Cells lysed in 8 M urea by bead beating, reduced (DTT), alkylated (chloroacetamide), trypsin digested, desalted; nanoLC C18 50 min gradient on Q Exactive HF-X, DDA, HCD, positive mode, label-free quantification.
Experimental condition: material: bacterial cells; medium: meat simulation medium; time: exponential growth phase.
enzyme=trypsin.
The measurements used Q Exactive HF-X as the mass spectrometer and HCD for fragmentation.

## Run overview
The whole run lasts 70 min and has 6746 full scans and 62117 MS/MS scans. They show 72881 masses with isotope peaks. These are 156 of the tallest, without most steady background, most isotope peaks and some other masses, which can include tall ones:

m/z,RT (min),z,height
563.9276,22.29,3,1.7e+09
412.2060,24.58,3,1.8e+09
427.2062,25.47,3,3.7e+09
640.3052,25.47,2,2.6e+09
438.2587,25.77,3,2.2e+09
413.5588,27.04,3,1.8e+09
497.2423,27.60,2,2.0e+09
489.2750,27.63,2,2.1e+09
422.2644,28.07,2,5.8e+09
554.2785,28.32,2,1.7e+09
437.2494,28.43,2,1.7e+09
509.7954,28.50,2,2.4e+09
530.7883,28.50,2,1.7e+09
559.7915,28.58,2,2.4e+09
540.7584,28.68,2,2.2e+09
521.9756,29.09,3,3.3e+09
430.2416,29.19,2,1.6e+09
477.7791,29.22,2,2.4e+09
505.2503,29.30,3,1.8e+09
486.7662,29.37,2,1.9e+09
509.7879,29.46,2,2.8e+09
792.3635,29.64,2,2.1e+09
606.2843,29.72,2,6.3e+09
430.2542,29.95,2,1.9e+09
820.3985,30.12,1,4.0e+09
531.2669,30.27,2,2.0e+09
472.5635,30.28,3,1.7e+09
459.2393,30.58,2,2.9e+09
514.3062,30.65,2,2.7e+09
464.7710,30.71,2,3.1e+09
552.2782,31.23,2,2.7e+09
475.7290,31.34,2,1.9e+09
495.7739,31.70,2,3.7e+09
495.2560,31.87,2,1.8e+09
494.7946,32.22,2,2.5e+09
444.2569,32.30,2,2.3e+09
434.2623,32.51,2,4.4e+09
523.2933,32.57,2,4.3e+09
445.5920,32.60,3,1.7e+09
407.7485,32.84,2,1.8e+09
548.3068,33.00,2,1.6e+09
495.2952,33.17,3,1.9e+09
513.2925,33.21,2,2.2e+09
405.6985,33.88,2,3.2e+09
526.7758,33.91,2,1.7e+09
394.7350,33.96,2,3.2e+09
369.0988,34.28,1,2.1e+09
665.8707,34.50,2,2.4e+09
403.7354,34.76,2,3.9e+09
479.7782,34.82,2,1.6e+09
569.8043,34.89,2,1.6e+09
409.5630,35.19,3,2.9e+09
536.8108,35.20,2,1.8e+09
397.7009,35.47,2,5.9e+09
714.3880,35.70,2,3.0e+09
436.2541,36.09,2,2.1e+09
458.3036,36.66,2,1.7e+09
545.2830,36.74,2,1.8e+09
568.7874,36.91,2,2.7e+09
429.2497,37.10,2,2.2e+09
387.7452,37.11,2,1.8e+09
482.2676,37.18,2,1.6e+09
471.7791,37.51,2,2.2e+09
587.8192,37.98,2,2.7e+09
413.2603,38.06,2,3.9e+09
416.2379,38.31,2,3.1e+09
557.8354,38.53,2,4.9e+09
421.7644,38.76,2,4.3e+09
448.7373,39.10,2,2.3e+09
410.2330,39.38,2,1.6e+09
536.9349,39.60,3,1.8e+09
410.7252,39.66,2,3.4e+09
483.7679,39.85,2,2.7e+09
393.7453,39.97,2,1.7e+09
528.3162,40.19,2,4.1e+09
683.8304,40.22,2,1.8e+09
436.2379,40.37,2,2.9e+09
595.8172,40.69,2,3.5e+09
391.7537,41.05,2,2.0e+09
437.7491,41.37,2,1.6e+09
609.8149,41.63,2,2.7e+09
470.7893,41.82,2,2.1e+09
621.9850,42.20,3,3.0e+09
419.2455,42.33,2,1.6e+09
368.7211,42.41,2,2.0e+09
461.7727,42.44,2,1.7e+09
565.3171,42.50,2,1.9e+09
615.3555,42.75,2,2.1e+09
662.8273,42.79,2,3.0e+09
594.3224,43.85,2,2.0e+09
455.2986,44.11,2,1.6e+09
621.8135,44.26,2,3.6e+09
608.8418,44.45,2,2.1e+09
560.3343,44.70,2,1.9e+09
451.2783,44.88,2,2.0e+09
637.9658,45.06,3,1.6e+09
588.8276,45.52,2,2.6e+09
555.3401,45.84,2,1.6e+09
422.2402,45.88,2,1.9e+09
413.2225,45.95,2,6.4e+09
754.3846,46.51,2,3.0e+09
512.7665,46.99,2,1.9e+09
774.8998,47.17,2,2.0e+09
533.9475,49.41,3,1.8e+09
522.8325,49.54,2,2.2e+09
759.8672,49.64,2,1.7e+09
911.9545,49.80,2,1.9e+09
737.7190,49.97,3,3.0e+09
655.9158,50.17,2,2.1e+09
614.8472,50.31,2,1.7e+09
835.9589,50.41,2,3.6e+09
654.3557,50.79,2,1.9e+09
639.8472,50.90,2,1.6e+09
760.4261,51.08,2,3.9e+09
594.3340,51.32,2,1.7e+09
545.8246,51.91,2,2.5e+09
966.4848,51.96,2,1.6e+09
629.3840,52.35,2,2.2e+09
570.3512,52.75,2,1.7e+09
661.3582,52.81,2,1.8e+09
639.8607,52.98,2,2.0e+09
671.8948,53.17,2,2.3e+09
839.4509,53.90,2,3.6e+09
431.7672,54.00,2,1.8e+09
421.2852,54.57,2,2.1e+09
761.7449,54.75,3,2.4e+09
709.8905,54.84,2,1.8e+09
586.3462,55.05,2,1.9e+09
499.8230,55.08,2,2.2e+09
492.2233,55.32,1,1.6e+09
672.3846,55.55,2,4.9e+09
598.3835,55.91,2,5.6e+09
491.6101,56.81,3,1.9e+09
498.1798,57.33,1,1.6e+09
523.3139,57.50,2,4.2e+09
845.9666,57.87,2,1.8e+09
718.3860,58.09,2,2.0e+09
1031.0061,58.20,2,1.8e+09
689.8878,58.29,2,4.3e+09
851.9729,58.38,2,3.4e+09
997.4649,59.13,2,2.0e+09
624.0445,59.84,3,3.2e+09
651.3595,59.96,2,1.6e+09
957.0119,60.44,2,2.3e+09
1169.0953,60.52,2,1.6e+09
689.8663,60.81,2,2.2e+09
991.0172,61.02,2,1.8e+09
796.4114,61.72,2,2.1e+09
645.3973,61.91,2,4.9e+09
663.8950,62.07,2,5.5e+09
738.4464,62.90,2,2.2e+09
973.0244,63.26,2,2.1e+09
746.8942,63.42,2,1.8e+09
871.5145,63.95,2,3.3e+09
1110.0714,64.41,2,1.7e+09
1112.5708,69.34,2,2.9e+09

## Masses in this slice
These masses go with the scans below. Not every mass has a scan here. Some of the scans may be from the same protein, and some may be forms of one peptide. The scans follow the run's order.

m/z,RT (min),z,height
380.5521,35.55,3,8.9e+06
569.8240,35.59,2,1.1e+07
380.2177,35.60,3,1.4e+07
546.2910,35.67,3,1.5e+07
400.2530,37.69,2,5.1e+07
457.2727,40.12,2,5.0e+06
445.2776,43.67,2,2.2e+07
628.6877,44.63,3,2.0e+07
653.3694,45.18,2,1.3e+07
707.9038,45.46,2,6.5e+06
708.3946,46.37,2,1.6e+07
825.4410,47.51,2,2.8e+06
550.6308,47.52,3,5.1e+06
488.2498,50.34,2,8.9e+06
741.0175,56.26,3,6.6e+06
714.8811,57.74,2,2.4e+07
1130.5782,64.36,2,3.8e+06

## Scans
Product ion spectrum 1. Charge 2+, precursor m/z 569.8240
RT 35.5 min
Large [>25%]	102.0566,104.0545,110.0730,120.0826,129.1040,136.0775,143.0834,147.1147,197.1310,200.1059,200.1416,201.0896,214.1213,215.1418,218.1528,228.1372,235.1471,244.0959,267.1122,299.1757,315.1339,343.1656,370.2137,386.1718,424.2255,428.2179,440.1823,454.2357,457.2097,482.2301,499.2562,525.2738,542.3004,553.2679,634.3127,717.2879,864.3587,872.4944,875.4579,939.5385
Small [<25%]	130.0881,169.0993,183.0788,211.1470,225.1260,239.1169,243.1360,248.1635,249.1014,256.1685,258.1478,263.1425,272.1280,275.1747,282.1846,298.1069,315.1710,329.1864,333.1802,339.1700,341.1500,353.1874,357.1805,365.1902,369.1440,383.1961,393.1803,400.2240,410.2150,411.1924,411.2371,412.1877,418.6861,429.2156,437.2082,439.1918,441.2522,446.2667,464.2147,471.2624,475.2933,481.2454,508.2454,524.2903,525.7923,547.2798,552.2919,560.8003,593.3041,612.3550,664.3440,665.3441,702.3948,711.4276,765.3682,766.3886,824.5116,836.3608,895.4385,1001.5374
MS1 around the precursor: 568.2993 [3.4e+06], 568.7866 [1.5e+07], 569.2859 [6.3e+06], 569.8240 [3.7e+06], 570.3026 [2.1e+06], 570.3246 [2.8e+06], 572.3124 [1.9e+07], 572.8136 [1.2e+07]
Suggested sequence: AQDLVHNLTK (confidence 0.99)
Fragment matches:
* 147.1147 = y1
* 248.1635 = y2
* 475.2933 = y4
* 612.3550 = y5
* 711.4276 = y6
* 824.5116 = y7
* 939.5385 = y8
* 200.1059 = b2
* 315.1339 = b3
* 428.2179 = b4
* 664.3440 = b6
* 129.1040 = y1-H2O
* 130.0881 = y1-NH3
* 525.7923 = y9-NH3++
* 183.0788 = b2-NH3
* 298.1069 = b3-NH3
* 411.1924 = b4-NH3
* 400.2240 = a4
* 110.0730 = immonium H

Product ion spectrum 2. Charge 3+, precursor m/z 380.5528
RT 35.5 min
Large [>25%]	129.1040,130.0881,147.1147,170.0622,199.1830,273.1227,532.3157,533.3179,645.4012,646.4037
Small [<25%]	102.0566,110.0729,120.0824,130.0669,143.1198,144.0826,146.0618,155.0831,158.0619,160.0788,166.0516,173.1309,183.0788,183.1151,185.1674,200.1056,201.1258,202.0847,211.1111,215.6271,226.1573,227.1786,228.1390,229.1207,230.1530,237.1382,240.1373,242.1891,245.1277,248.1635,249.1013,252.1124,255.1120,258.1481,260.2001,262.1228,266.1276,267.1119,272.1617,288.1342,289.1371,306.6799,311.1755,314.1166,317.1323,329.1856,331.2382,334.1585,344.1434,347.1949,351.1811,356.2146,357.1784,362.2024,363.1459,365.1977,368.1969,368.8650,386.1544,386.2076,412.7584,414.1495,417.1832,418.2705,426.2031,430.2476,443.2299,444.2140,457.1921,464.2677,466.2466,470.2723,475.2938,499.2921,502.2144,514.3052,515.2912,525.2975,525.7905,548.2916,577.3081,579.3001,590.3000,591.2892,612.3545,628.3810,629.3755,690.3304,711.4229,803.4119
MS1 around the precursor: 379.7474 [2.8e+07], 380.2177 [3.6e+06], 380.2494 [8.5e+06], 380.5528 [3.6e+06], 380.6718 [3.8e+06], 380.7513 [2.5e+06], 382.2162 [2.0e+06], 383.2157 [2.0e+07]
Suggested sequence: AQDLVHNLTK via the M+1 peak (confidence 0.99)
Fragment matches:
* 147.1147 = y1
* 248.1635 = y2
* 475.2938 = y4
* 612.3545 = y5
* 306.6799 = y5++
* 711.4229 = y6
* 356.2146 = y6++
* 412.7584 = y7++
* 470.2723 = y8++
* 200.1056 = b2
* 129.1040 = y1-H2O
* 130.0881 = y1-NH3
* 230.1530 = y2-H2O
* 525.2975 = y9-H2O++
* 525.7905 = y9-NH3++
* 183.0788 = b2-NH3
* 110.0729 = immonium H

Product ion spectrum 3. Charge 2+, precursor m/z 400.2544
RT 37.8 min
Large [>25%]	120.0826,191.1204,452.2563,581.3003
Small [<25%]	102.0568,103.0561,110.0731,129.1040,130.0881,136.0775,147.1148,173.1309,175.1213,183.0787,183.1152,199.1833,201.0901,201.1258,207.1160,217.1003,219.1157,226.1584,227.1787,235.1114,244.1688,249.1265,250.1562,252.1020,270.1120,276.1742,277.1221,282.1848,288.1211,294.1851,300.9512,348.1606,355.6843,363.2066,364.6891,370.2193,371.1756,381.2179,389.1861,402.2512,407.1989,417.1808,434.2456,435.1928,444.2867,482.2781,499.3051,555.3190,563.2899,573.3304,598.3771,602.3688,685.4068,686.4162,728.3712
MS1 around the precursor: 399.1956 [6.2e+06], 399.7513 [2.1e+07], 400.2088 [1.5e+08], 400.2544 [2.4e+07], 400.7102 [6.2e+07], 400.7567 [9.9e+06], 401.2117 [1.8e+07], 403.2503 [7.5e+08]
Suggested sequence: IIESLPK (confidence 0.90)
Fragment matches:
* 147.1148 = y1
* 244.1688 = y2
* 444.2867 = y4
* 573.3304 = y5
* 686.4162 = y6
* 227.1787 = b2
* 129.1040 = y1-H2O
* 130.0881 = y1-NH3
* 226.1584 = y2-H2O
* 555.3190 = y5-H2O
* 199.1833 = a2
* 102.0568 = immonium E
Likely also present: AFEASFK (2+), giving b2 219.1157, y2 294.1851, b3 348.1606, y3 381.2179, y4 452.2563, y5 581.3003, y6 728.3712

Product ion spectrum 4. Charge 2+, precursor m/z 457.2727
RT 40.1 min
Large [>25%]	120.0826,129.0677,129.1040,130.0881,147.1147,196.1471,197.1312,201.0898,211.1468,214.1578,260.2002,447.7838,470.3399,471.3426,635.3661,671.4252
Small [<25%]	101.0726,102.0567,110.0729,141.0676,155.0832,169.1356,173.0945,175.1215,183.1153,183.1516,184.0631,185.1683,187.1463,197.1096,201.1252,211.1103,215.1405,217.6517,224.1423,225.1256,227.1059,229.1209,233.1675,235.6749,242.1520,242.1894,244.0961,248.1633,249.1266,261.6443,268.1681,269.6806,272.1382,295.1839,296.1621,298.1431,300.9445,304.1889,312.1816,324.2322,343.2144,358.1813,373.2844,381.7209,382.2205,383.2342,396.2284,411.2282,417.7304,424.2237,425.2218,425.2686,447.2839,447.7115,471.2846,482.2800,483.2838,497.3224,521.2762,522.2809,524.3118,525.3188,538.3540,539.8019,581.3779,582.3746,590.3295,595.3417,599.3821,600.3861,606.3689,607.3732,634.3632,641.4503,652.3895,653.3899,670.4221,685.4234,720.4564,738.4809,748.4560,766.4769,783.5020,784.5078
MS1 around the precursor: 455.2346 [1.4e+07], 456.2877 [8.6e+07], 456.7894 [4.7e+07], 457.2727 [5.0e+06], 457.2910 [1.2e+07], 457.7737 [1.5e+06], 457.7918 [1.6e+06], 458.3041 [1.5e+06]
Suggested sequence: EVFLIHR (confidence 0.70)
Fragment matches:
* 175.1215 = y1
* 312.1816 = y2
* 425.2686 = y3
* 538.3540 = y4
* 269.6806 = y4++
* 685.4234 = y5
* 343.2144 = y5++
* 229.1209 = b2
* 211.1103 = b2-H2O
* 358.1813 = b3-H2O
* 102.0567 = a1
* 201.1252 = a2
* 110.0729 = immonium H
* 120.0826 = immonium F
Likely also present: QIAEPIIK (2+), giving y1 147.1147, b2 242.1520, y2 260.2002, y3 373.2844, y4 470.3399, y5 599.3821, y6 670.4221

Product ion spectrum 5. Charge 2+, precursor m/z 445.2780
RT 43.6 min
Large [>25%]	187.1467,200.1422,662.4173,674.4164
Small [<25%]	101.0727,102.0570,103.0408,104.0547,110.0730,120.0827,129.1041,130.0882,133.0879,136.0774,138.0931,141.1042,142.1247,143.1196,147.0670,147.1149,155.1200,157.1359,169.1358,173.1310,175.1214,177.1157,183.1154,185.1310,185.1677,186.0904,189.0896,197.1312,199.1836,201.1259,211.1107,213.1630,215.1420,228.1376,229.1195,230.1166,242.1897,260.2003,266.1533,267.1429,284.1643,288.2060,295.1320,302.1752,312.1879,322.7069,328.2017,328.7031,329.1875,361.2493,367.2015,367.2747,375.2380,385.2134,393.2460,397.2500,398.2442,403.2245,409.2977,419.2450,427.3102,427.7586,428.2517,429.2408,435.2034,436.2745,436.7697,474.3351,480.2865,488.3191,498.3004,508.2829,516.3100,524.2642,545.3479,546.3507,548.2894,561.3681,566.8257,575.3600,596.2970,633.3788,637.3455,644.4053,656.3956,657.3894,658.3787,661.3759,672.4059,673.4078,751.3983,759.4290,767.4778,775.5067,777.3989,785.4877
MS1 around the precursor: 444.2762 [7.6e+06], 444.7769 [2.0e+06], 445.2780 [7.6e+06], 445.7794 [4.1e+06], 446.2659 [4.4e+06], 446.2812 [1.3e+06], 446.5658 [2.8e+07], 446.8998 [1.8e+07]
Suggested sequence: NLTSITLK (confidence 0.99)
Fragment matches:
* 147.1149 = y1
* 260.2003 = y2
* 361.2493 = y3
* 474.3351 = y4
* 561.3681 = y5
* 662.4173 = y6
* 775.5067 = y7
* 228.1376 = b2
* 329.1875 = b3
* 129.1041 = y1-H2O
* 130.0882 = y1-NH3
* 242.1897 = y2-H2O
* 644.4053 = y6-H2O
* 322.7069 = y6-H2O++
* 211.1107 = b2-NH3
* 200.1422 = a2
* 436.2745 = precursor-H2O++
* 284.1643 = int LTS-H2O
* 302.1752 = int LTS
* 403.2245 = int TSIT

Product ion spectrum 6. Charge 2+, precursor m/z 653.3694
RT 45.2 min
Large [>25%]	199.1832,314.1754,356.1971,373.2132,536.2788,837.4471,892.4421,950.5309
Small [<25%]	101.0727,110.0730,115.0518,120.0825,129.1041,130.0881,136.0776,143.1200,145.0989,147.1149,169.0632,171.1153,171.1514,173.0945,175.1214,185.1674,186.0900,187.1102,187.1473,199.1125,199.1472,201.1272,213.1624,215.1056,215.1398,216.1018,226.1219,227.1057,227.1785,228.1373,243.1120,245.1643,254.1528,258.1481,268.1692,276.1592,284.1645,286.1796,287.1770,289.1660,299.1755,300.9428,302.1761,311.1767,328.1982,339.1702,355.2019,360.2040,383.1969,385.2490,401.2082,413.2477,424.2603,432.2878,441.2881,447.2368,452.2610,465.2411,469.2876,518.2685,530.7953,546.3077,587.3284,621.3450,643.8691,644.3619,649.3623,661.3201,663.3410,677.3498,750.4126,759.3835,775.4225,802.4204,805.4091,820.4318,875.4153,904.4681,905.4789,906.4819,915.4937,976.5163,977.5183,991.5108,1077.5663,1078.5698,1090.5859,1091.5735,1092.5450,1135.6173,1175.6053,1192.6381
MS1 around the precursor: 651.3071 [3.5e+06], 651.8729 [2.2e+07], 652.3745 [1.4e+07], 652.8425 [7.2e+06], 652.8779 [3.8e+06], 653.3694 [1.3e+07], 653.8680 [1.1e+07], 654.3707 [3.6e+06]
Suggested sequence: LGGQLSTLYPEK (confidence 0.90)
Fragment matches:
* 147.1149 = y1
* 276.1592 = y2
* 373.2132 = y3
* 536.2788 = y4
* 649.3623 = y5
* 750.4126 = y6
* 837.4471 = y7
* 950.5309 = y8
* 1135.6173 = y10
* 1192.6381 = y11
* 171.1153 = b2
* 228.1373 = b3
* 356.1971 = b4
* 469.2876 = b5
* 129.1041 = y1-H2O
* 130.0881 = y1-NH3
* 258.1481 = y2-H2O
* 355.2019 = y3-H2O
* 518.2685 = y4-H2O
* 530.7953 = y9-H2O++
* 1175.6053 = y11-NH3
* 339.1702 = b4-NH3
* 452.2610 = b5-NH3
* 143.1200 = a2
* 441.2881 = a5
* 644.3619 = precursor-H2O++
* 115.0518 = int GG
* 186.0900 = int GQ
* 187.1473 = int TL-CO
* 199.1125 = int PE-CO
* 201.1272 = int LS
* 215.1398 = int TL
* 227.1057 = int PE
* 243.1120 = int GGQ
* 284.1645 = int LST-H2O
* 299.1755 = int GQL
* 302.1761 = int LST
* 465.2411 = int STLY
* 101.0727 = immonium Q
* 136.0776 = immonium Y
Likely also present: VDVVSQMVSANR (2+), giving y1 175.1214, b2 215.1056, y2 289.1660, b3 314.1754, y3 360.2040, b4 413.2477, y4 447.2368, y5 546.3077, y6 677.3498, b7 759.3835, y7 805.4091, y8 892.4421, y9 991.5108, y10 1090.5859

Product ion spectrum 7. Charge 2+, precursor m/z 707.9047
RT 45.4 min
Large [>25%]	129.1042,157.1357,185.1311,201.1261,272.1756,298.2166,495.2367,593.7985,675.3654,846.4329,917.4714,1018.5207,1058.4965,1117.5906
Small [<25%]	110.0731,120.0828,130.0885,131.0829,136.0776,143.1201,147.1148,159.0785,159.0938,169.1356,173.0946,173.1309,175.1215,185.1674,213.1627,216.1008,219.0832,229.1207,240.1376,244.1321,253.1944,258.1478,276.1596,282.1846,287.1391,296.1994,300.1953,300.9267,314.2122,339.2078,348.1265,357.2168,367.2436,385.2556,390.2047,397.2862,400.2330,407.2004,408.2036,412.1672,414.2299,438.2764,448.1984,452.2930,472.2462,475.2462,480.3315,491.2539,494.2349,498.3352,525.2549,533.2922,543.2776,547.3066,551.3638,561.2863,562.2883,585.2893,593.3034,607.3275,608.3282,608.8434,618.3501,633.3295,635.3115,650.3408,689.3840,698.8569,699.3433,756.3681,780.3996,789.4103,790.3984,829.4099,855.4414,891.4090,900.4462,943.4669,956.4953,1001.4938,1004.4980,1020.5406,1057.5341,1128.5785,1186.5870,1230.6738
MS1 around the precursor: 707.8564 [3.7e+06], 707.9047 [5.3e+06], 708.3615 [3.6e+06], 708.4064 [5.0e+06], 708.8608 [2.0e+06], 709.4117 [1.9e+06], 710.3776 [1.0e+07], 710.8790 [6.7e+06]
Suggested sequence: AIIVTAGNGAFQPR (confidence 0.99)
Fragment matches:
* 175.1215 = y1
* 272.1756 = y2
* 400.2330 = y3
* 547.3066 = y4
* 618.3501 = y5
* 675.3654 = y6
* 789.4103 = y7
* 846.4329 = y8
* 917.4714 = y9
* 1018.5207 = y10
* 1117.5906 = y11
* 1230.6738 = y12
* 185.1311 = b2
* 298.2166 = b3
* 397.2862 = b4
* 498.3352 = b5
* 829.4099 = y8-NH3
* 900.4462 = y9-NH3
* 1001.4938 = y10-NH3
* 607.3275 = y12-NH3++
* 551.3638 = b6-H2O
* 157.1357 = a2
* 173.0946 = int TA
* 173.1309 = int VT-CO
* 185.1674 = int IV-CO
* 201.1261 = int VT
* 213.1627 = int IV
* 296.1994 = int IVT-H2O
* 314.2122 = int IVT
* 120.0828 = immonium F
Likely also present: SAGAATTVYMDISK (2+), giving y1 147.1148, b2 159.0785, b3 216.1008, b4 287.1391, y5 593.3034, y6 756.3681, y7 855.4414, y8 956.4953, y9 1057.5341, y10 1128.5785

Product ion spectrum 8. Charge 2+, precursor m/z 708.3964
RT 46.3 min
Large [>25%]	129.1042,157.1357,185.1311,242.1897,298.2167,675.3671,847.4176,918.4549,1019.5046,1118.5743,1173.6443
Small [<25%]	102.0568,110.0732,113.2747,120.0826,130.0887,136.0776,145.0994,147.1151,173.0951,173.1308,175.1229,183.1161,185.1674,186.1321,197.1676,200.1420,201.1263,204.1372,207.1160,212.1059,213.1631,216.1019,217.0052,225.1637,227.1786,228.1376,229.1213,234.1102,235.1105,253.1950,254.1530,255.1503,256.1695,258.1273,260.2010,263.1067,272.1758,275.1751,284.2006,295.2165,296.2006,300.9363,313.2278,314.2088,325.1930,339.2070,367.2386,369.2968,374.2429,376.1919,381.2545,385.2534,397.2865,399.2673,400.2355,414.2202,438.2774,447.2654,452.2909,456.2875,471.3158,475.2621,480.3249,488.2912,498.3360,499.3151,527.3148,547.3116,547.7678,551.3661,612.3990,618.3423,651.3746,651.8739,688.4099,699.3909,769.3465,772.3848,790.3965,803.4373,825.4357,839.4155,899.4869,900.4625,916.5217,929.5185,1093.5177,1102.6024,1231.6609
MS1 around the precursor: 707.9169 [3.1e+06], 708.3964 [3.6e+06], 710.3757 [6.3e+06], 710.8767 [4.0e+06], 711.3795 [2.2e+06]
Compared with scan 7, this peptide measures about 0.98 Da heavier. The peaks in common include that scan's b4, b5, y1, y2, y3, y4, y5 and y6. Shifted by that mass: scan 7's y7 to 790.3965, y8 to 847.4176, y9 to 918.4549, y10 to 1019.5046, y11 to 1118.5743.
Suggested sequence: AIIVTAGN(deam)GAFQPR (confidence 0.99)
Fragment matches:
* 175.1229 = y1
* 272.1758 = y2
* 400.2355 = y3
* 547.3116 = y4
* 618.3423 = y5
* 675.3671 = y6
* 790.3965 = y7
* 847.4176 = y8
* 918.4549 = y9
* 1019.5046 = y10
* 1118.5743 = y11
* 1231.6609 = y12
* 185.1311 = b2
* 298.2167 = b3
* 397.2865 = b4
* 498.3360 = b5
* 255.1503 = y2-NH3
* 480.3249 = b5-H2O
* 551.3661 = b6-H2O
* 157.1357 = a2
* 699.3909 = precursor-H2O++
* 145.0994 = int TA-CO
* 173.0951 = int TA
* 173.1308 = int VT-CO
* 183.1161 = int VT-H2O
* 185.1674 = int IV-CO
* 201.1263 = int VT
* 213.1631 = int IV
* 227.1786 = int II
* 120.0826 = immonium F
* 186.1321 = b2 13C

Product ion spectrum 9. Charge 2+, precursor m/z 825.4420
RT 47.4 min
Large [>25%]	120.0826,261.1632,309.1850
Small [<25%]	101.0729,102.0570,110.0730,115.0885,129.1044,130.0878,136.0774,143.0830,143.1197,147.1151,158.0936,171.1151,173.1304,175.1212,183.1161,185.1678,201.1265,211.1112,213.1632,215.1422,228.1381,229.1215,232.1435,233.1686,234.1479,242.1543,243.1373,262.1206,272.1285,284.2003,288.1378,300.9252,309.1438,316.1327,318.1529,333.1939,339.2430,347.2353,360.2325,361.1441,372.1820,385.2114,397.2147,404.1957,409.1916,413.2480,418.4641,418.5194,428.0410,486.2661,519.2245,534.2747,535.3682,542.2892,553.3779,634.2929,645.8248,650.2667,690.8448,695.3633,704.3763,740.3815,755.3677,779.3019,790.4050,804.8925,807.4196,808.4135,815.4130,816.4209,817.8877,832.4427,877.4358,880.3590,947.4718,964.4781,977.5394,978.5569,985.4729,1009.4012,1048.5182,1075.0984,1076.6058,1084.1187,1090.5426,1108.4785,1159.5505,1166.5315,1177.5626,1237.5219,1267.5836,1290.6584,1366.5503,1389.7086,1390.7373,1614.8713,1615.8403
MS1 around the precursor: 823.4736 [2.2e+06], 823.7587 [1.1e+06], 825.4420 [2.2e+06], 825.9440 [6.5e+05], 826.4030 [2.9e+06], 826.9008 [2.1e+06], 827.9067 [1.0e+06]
Suggested sequence: LFVLETDQGIHYSK (confidence 0.99)
Fragment matches:
* 147.1151 = y1
* 234.1479 = y2
* 397.2147 = y3
* 534.2747 = y4
* 704.3763 = y6
* 832.4427 = y7
* 947.4718 = y8
* 1048.5182 = y9
* 1177.5626 = y10
* 1290.6584 = y11
* 645.8248 = y11++
* 1389.7086 = y12
* 695.3633 = y12++
* 261.1632 = b2
* 360.2325 = b3
* 129.1044 = y1-H2O
* 130.0878 = y1-NH3
* 815.4130 = y7-NH3
* 1159.5505 = y10-H2O
* 233.1686 = a2
* 101.0729 = immonium Q
* 102.0570 = immonium E
* 110.0730 = immonium H
* 120.0826 = immonium F
* 136.0774 = immonium Y
Likely also present: AVIEEVETEMNGDGR (2+), giving b2 171.1151, y1 175.1212, y2 232.1435, b3 284.2003, y4 404.1957, b4 413.2480, b5 542.2892

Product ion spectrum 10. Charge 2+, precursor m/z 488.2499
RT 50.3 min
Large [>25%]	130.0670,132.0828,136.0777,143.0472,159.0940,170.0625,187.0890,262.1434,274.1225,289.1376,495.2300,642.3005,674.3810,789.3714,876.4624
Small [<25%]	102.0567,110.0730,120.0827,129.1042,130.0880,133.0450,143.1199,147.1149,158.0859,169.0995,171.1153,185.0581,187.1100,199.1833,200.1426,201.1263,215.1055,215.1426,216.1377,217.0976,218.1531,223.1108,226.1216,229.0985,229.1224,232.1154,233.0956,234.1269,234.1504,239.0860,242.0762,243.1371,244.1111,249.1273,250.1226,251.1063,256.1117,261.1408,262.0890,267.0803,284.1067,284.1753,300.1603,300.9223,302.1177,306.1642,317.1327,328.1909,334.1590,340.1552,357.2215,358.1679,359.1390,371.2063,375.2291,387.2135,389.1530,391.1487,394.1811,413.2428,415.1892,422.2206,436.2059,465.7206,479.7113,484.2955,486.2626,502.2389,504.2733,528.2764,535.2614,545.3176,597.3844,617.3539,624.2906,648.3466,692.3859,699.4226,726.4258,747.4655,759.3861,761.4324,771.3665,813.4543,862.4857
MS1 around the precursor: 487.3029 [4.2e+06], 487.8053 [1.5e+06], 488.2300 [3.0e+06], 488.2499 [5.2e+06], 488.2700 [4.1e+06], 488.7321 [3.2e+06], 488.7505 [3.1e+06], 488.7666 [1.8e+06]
Suggested sequence: DWGLEIDK (confidence 0.99)
Fragment matches:
* 147.1149 = y1
* 262.1434 = y2
* 375.2291 = y3
* 504.2733 = y4
* 617.3539 = y5
* 674.3810 = y6
* 302.1177 = b2
* 359.1390 = b3
* 129.1042 = y1-H2O
* 130.0880 = y1-NH3
* 357.2215 = y3-H2O
* 486.2626 = y4-H2O
* 422.2206 = y7-NH3++
* 284.1067 = b2-H2O
* 274.1225 = a2
* 300.1603 = int GLE
* 340.1552 = int EID-H2O
* 358.1679 = int EID
* 413.2428 = int GLEI
* 102.0567 = immonium E
* 159.0940 = immonium W
Likely also present: WFFTC(cam)SK (2+), giving y2 234.1504, b2 334.1590, y3 394.1811, y4 495.2300, y5 642.3005, y6 789.3714

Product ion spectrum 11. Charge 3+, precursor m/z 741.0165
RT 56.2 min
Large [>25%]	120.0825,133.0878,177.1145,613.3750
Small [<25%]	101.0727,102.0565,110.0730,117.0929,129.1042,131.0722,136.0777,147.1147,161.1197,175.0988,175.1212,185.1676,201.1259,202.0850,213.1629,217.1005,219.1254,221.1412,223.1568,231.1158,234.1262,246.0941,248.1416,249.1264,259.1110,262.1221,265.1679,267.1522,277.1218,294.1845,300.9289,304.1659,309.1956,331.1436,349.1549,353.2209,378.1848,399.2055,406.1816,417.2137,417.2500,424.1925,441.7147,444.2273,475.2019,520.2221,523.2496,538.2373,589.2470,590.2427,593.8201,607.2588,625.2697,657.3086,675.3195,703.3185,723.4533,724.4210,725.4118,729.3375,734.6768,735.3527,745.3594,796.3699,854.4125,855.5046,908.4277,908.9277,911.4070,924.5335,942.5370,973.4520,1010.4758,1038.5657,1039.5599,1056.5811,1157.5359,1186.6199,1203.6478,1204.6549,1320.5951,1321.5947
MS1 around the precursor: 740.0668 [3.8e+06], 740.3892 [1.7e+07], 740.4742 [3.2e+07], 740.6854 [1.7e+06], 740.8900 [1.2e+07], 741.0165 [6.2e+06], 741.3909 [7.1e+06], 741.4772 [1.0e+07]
Suggested sequence: QFEGTSLHYFVDNMEQFK via the M+1 peak (confidence 0.75); or Q(deam)FEGTSLHYFVDNMEQFK (confidence 0.15)
Deamidation and a 13C precursor both add about 1 Da.
Fragment matches (first sequence):
* 147.1147 = y1
* 294.1845 = y2
* 796.3699 = y6
* 911.4070 = y7
* 1010.4758 = y8
* 1157.5359 = y9
* 1320.5951 = y10
* 729.3375 = y11++
* 908.4277 = y15++
* 129.1042 = y1-H2O
* 259.1110 = b2-NH3
* 745.3594 = b7-H2O
* 441.7147 = b8-H2O++
* 523.2496 = b9-H2O++
* 101.0727 = a1
* 248.1416 = a2
* 734.6768 = precursor-H2O+++
* 102.0565 = immonium E
* 110.0730 = immonium H
* 120.0825 = immonium F
* 136.0777 = immonium Y
* 908.9277 = y15++ 13C
* 1321.5947 = y10 13C

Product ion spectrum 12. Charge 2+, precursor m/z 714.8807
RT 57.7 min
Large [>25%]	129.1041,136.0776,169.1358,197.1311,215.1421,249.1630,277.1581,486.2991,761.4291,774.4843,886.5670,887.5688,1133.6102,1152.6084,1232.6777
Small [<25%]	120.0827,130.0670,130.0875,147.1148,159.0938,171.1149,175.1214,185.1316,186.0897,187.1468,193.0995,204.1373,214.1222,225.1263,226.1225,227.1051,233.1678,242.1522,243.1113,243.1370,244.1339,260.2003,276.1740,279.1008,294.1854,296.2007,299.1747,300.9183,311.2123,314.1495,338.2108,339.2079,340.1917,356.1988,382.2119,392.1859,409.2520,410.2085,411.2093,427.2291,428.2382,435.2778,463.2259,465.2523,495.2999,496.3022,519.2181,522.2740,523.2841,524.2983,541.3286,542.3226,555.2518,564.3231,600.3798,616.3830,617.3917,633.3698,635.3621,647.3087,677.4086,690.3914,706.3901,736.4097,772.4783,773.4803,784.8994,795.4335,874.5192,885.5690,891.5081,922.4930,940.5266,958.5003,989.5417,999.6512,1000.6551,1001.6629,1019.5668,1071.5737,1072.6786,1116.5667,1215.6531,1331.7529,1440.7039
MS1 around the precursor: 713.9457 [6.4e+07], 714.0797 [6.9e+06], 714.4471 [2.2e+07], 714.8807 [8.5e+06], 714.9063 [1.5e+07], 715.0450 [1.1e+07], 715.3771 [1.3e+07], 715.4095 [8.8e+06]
Suggested sequence: YIYDIAGFPEIK (confidence 0.90)
Fragment matches:
* 147.1148 = y1
* 260.2003 = y2
* 486.2991 = y4
* 633.3698 = y5
* 690.3914 = y6
* 761.4291 = y7
* 874.5192 = y8
* 989.5417 = y9
* 1152.6084 = y10
* 277.1581 = b2
* 555.2518 = b4
* 129.1041 = y1-H2O
* 130.0875 = y1-NH3
* 249.1630 = a2
* 242.1522 = int IAG
* 340.1917 = int PEI
* 392.1859 = int IYD
* 463.2259 = int YDIA
* 120.0827 = immonium F
* 136.0776 = immonium Y

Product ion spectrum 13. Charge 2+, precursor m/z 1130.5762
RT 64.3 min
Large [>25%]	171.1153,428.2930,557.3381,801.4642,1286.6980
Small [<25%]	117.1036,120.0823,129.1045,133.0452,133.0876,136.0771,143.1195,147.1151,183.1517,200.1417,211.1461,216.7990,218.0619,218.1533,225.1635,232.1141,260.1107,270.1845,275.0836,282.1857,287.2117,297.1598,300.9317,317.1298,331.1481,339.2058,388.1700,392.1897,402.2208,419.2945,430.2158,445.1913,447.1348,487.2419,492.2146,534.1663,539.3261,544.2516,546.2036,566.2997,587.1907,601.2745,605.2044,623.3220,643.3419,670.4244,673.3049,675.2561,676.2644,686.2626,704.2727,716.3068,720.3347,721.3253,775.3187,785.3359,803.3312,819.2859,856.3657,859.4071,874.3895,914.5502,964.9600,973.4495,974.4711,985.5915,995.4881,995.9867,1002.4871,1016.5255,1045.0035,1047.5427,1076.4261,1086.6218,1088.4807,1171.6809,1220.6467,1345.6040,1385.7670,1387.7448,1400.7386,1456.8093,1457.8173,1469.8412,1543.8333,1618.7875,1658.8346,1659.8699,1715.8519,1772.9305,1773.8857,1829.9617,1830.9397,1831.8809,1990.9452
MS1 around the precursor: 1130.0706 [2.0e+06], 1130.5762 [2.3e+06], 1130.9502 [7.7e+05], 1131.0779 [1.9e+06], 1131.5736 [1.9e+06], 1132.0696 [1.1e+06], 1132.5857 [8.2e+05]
Suggested sequence: VAVC(cam)GGGDSAVDWALMLEPIAK via the M+1 peak (confidence 0.99)
Fragment matches:
* 147.1151 = y1
* 218.1533 = y2
* 428.2930 = y4
* 557.3381 = y5
* 670.4244 = y6
* 801.4642 = y7
* 914.5502 = y8
* 985.5915 = y9
* 1171.6809 = y10
* 1286.6980 = y11
* 1385.7670 = y12
* 1456.8093 = y13
* 1543.8333 = y14
* 1658.8346 = y15
* 1772.9305 = y17
* 1829.9617 = y18
* 995.4881 = y19++
* 1045.0035 = y20++
* 171.1153 = b2
* 270.1845 = b3
* 430.2158 = b4
* 487.2419 = b5
* 544.2516 = b6
* 601.2745 = b7
* 716.3068 = b8
* 803.3312 = b9
* 874.3895 = b10
* 973.4495 = b11
* 1088.4807 = b12
* 1345.6040 = b14
* 1831.8809 = b18
* 129.1045 = y1-H2O
* 200.1417 = y2-H2O
* 539.3261 = y5-H2O
* 785.3359 = b9-H2O
* 856.3657 = b10-H2O
* 143.1195 = a2
* 402.2208 = a4
* 183.1517 = int PI-CO
* 211.1461 = int PI
* 218.0619 = int C(cam)G
* 232.1141 = int VC(cam)-CO
* 260.1107 = int VC(cam)
* 275.0836 = int C(cam)GG
* 282.1857 = int PIA
* 317.1298 = int VC(cam)G
* 331.1481 = int AVC(cam)
* 388.1700 = int AVC(cam)G
* 133.0452 = immonium C(cam)
* 995.9867 = y19++ 13C
* 1457.8173 = y13 13C

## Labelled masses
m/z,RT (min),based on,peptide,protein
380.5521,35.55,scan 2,AQDLVHNLTK via the M+1 peak,Ferredoxin--NADP reductase (A0A5F0N132)
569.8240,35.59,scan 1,AQDLVHNLTK,Ferredoxin--NADP reductase (A0A5F0N132)
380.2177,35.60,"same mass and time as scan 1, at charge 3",AQDLVHNLTK,Ferredoxin--NADP reductase (A0A5F0N132)
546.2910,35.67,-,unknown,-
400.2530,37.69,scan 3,IIESLPK,Ferredoxin--NADP reductase (A0A5F0N132)
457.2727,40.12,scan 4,EVFLIHR (uncertain),"Ferredoxin--NADP reductase (A0A5F0N132), if the peptide is right"
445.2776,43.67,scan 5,NLTSITLK,Ferredoxin--NADP reductase (A0A5F0N132)
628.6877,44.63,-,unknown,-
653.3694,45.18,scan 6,LGGQLSTLYPEK,Ferredoxin--NADP reductase (A0A5F0N132)
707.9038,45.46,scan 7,AIIVTAGNGAFQPR,Ferredoxin--NADP reductase (A0A5F0N132)
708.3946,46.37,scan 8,AIIVTAGN(deam)GAFQPR,Ferredoxin--NADP reductase (A0A5F0N132)
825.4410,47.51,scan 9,LFVLETDQGIHYSK,Ferredoxin--NADP reductase (A0A5F0N132)
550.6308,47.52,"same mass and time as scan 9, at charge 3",LFVLETDQGIHYSK,Ferredoxin--NADP reductase (A0A5F0N132)
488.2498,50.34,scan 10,DWGLEIDK,Ferredoxin--NADP reductase (A0A5F0N132)
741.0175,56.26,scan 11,QFEGTSLHYFVDNMEQFK via the M+1 peak (uncertain),Ferredoxin--NADP reductase (A0A5F0N132)
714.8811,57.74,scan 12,YIYDIAGFPEIK,Ferredoxin--NADP reductase (A0A5F0N132)
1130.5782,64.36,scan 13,VAVC(cam)GGGDSAVDWALMLEPIAK via the M+1 peak,Ferredoxin--NADP reductase (A0A5F0N132)

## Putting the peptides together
- Scans 1, 2, 3, 5, 6, 7, 8, 9, 10, 11, 12 and 13: 10 peptides of Ferredoxin--NADP reductase (CKN69_05300, A0A5F0N132). These scans cover residues 35-75, 100-127, 136-153, 157-178, 221-228 and 258-265 of its 330 residues. Scan 4 may belong here too.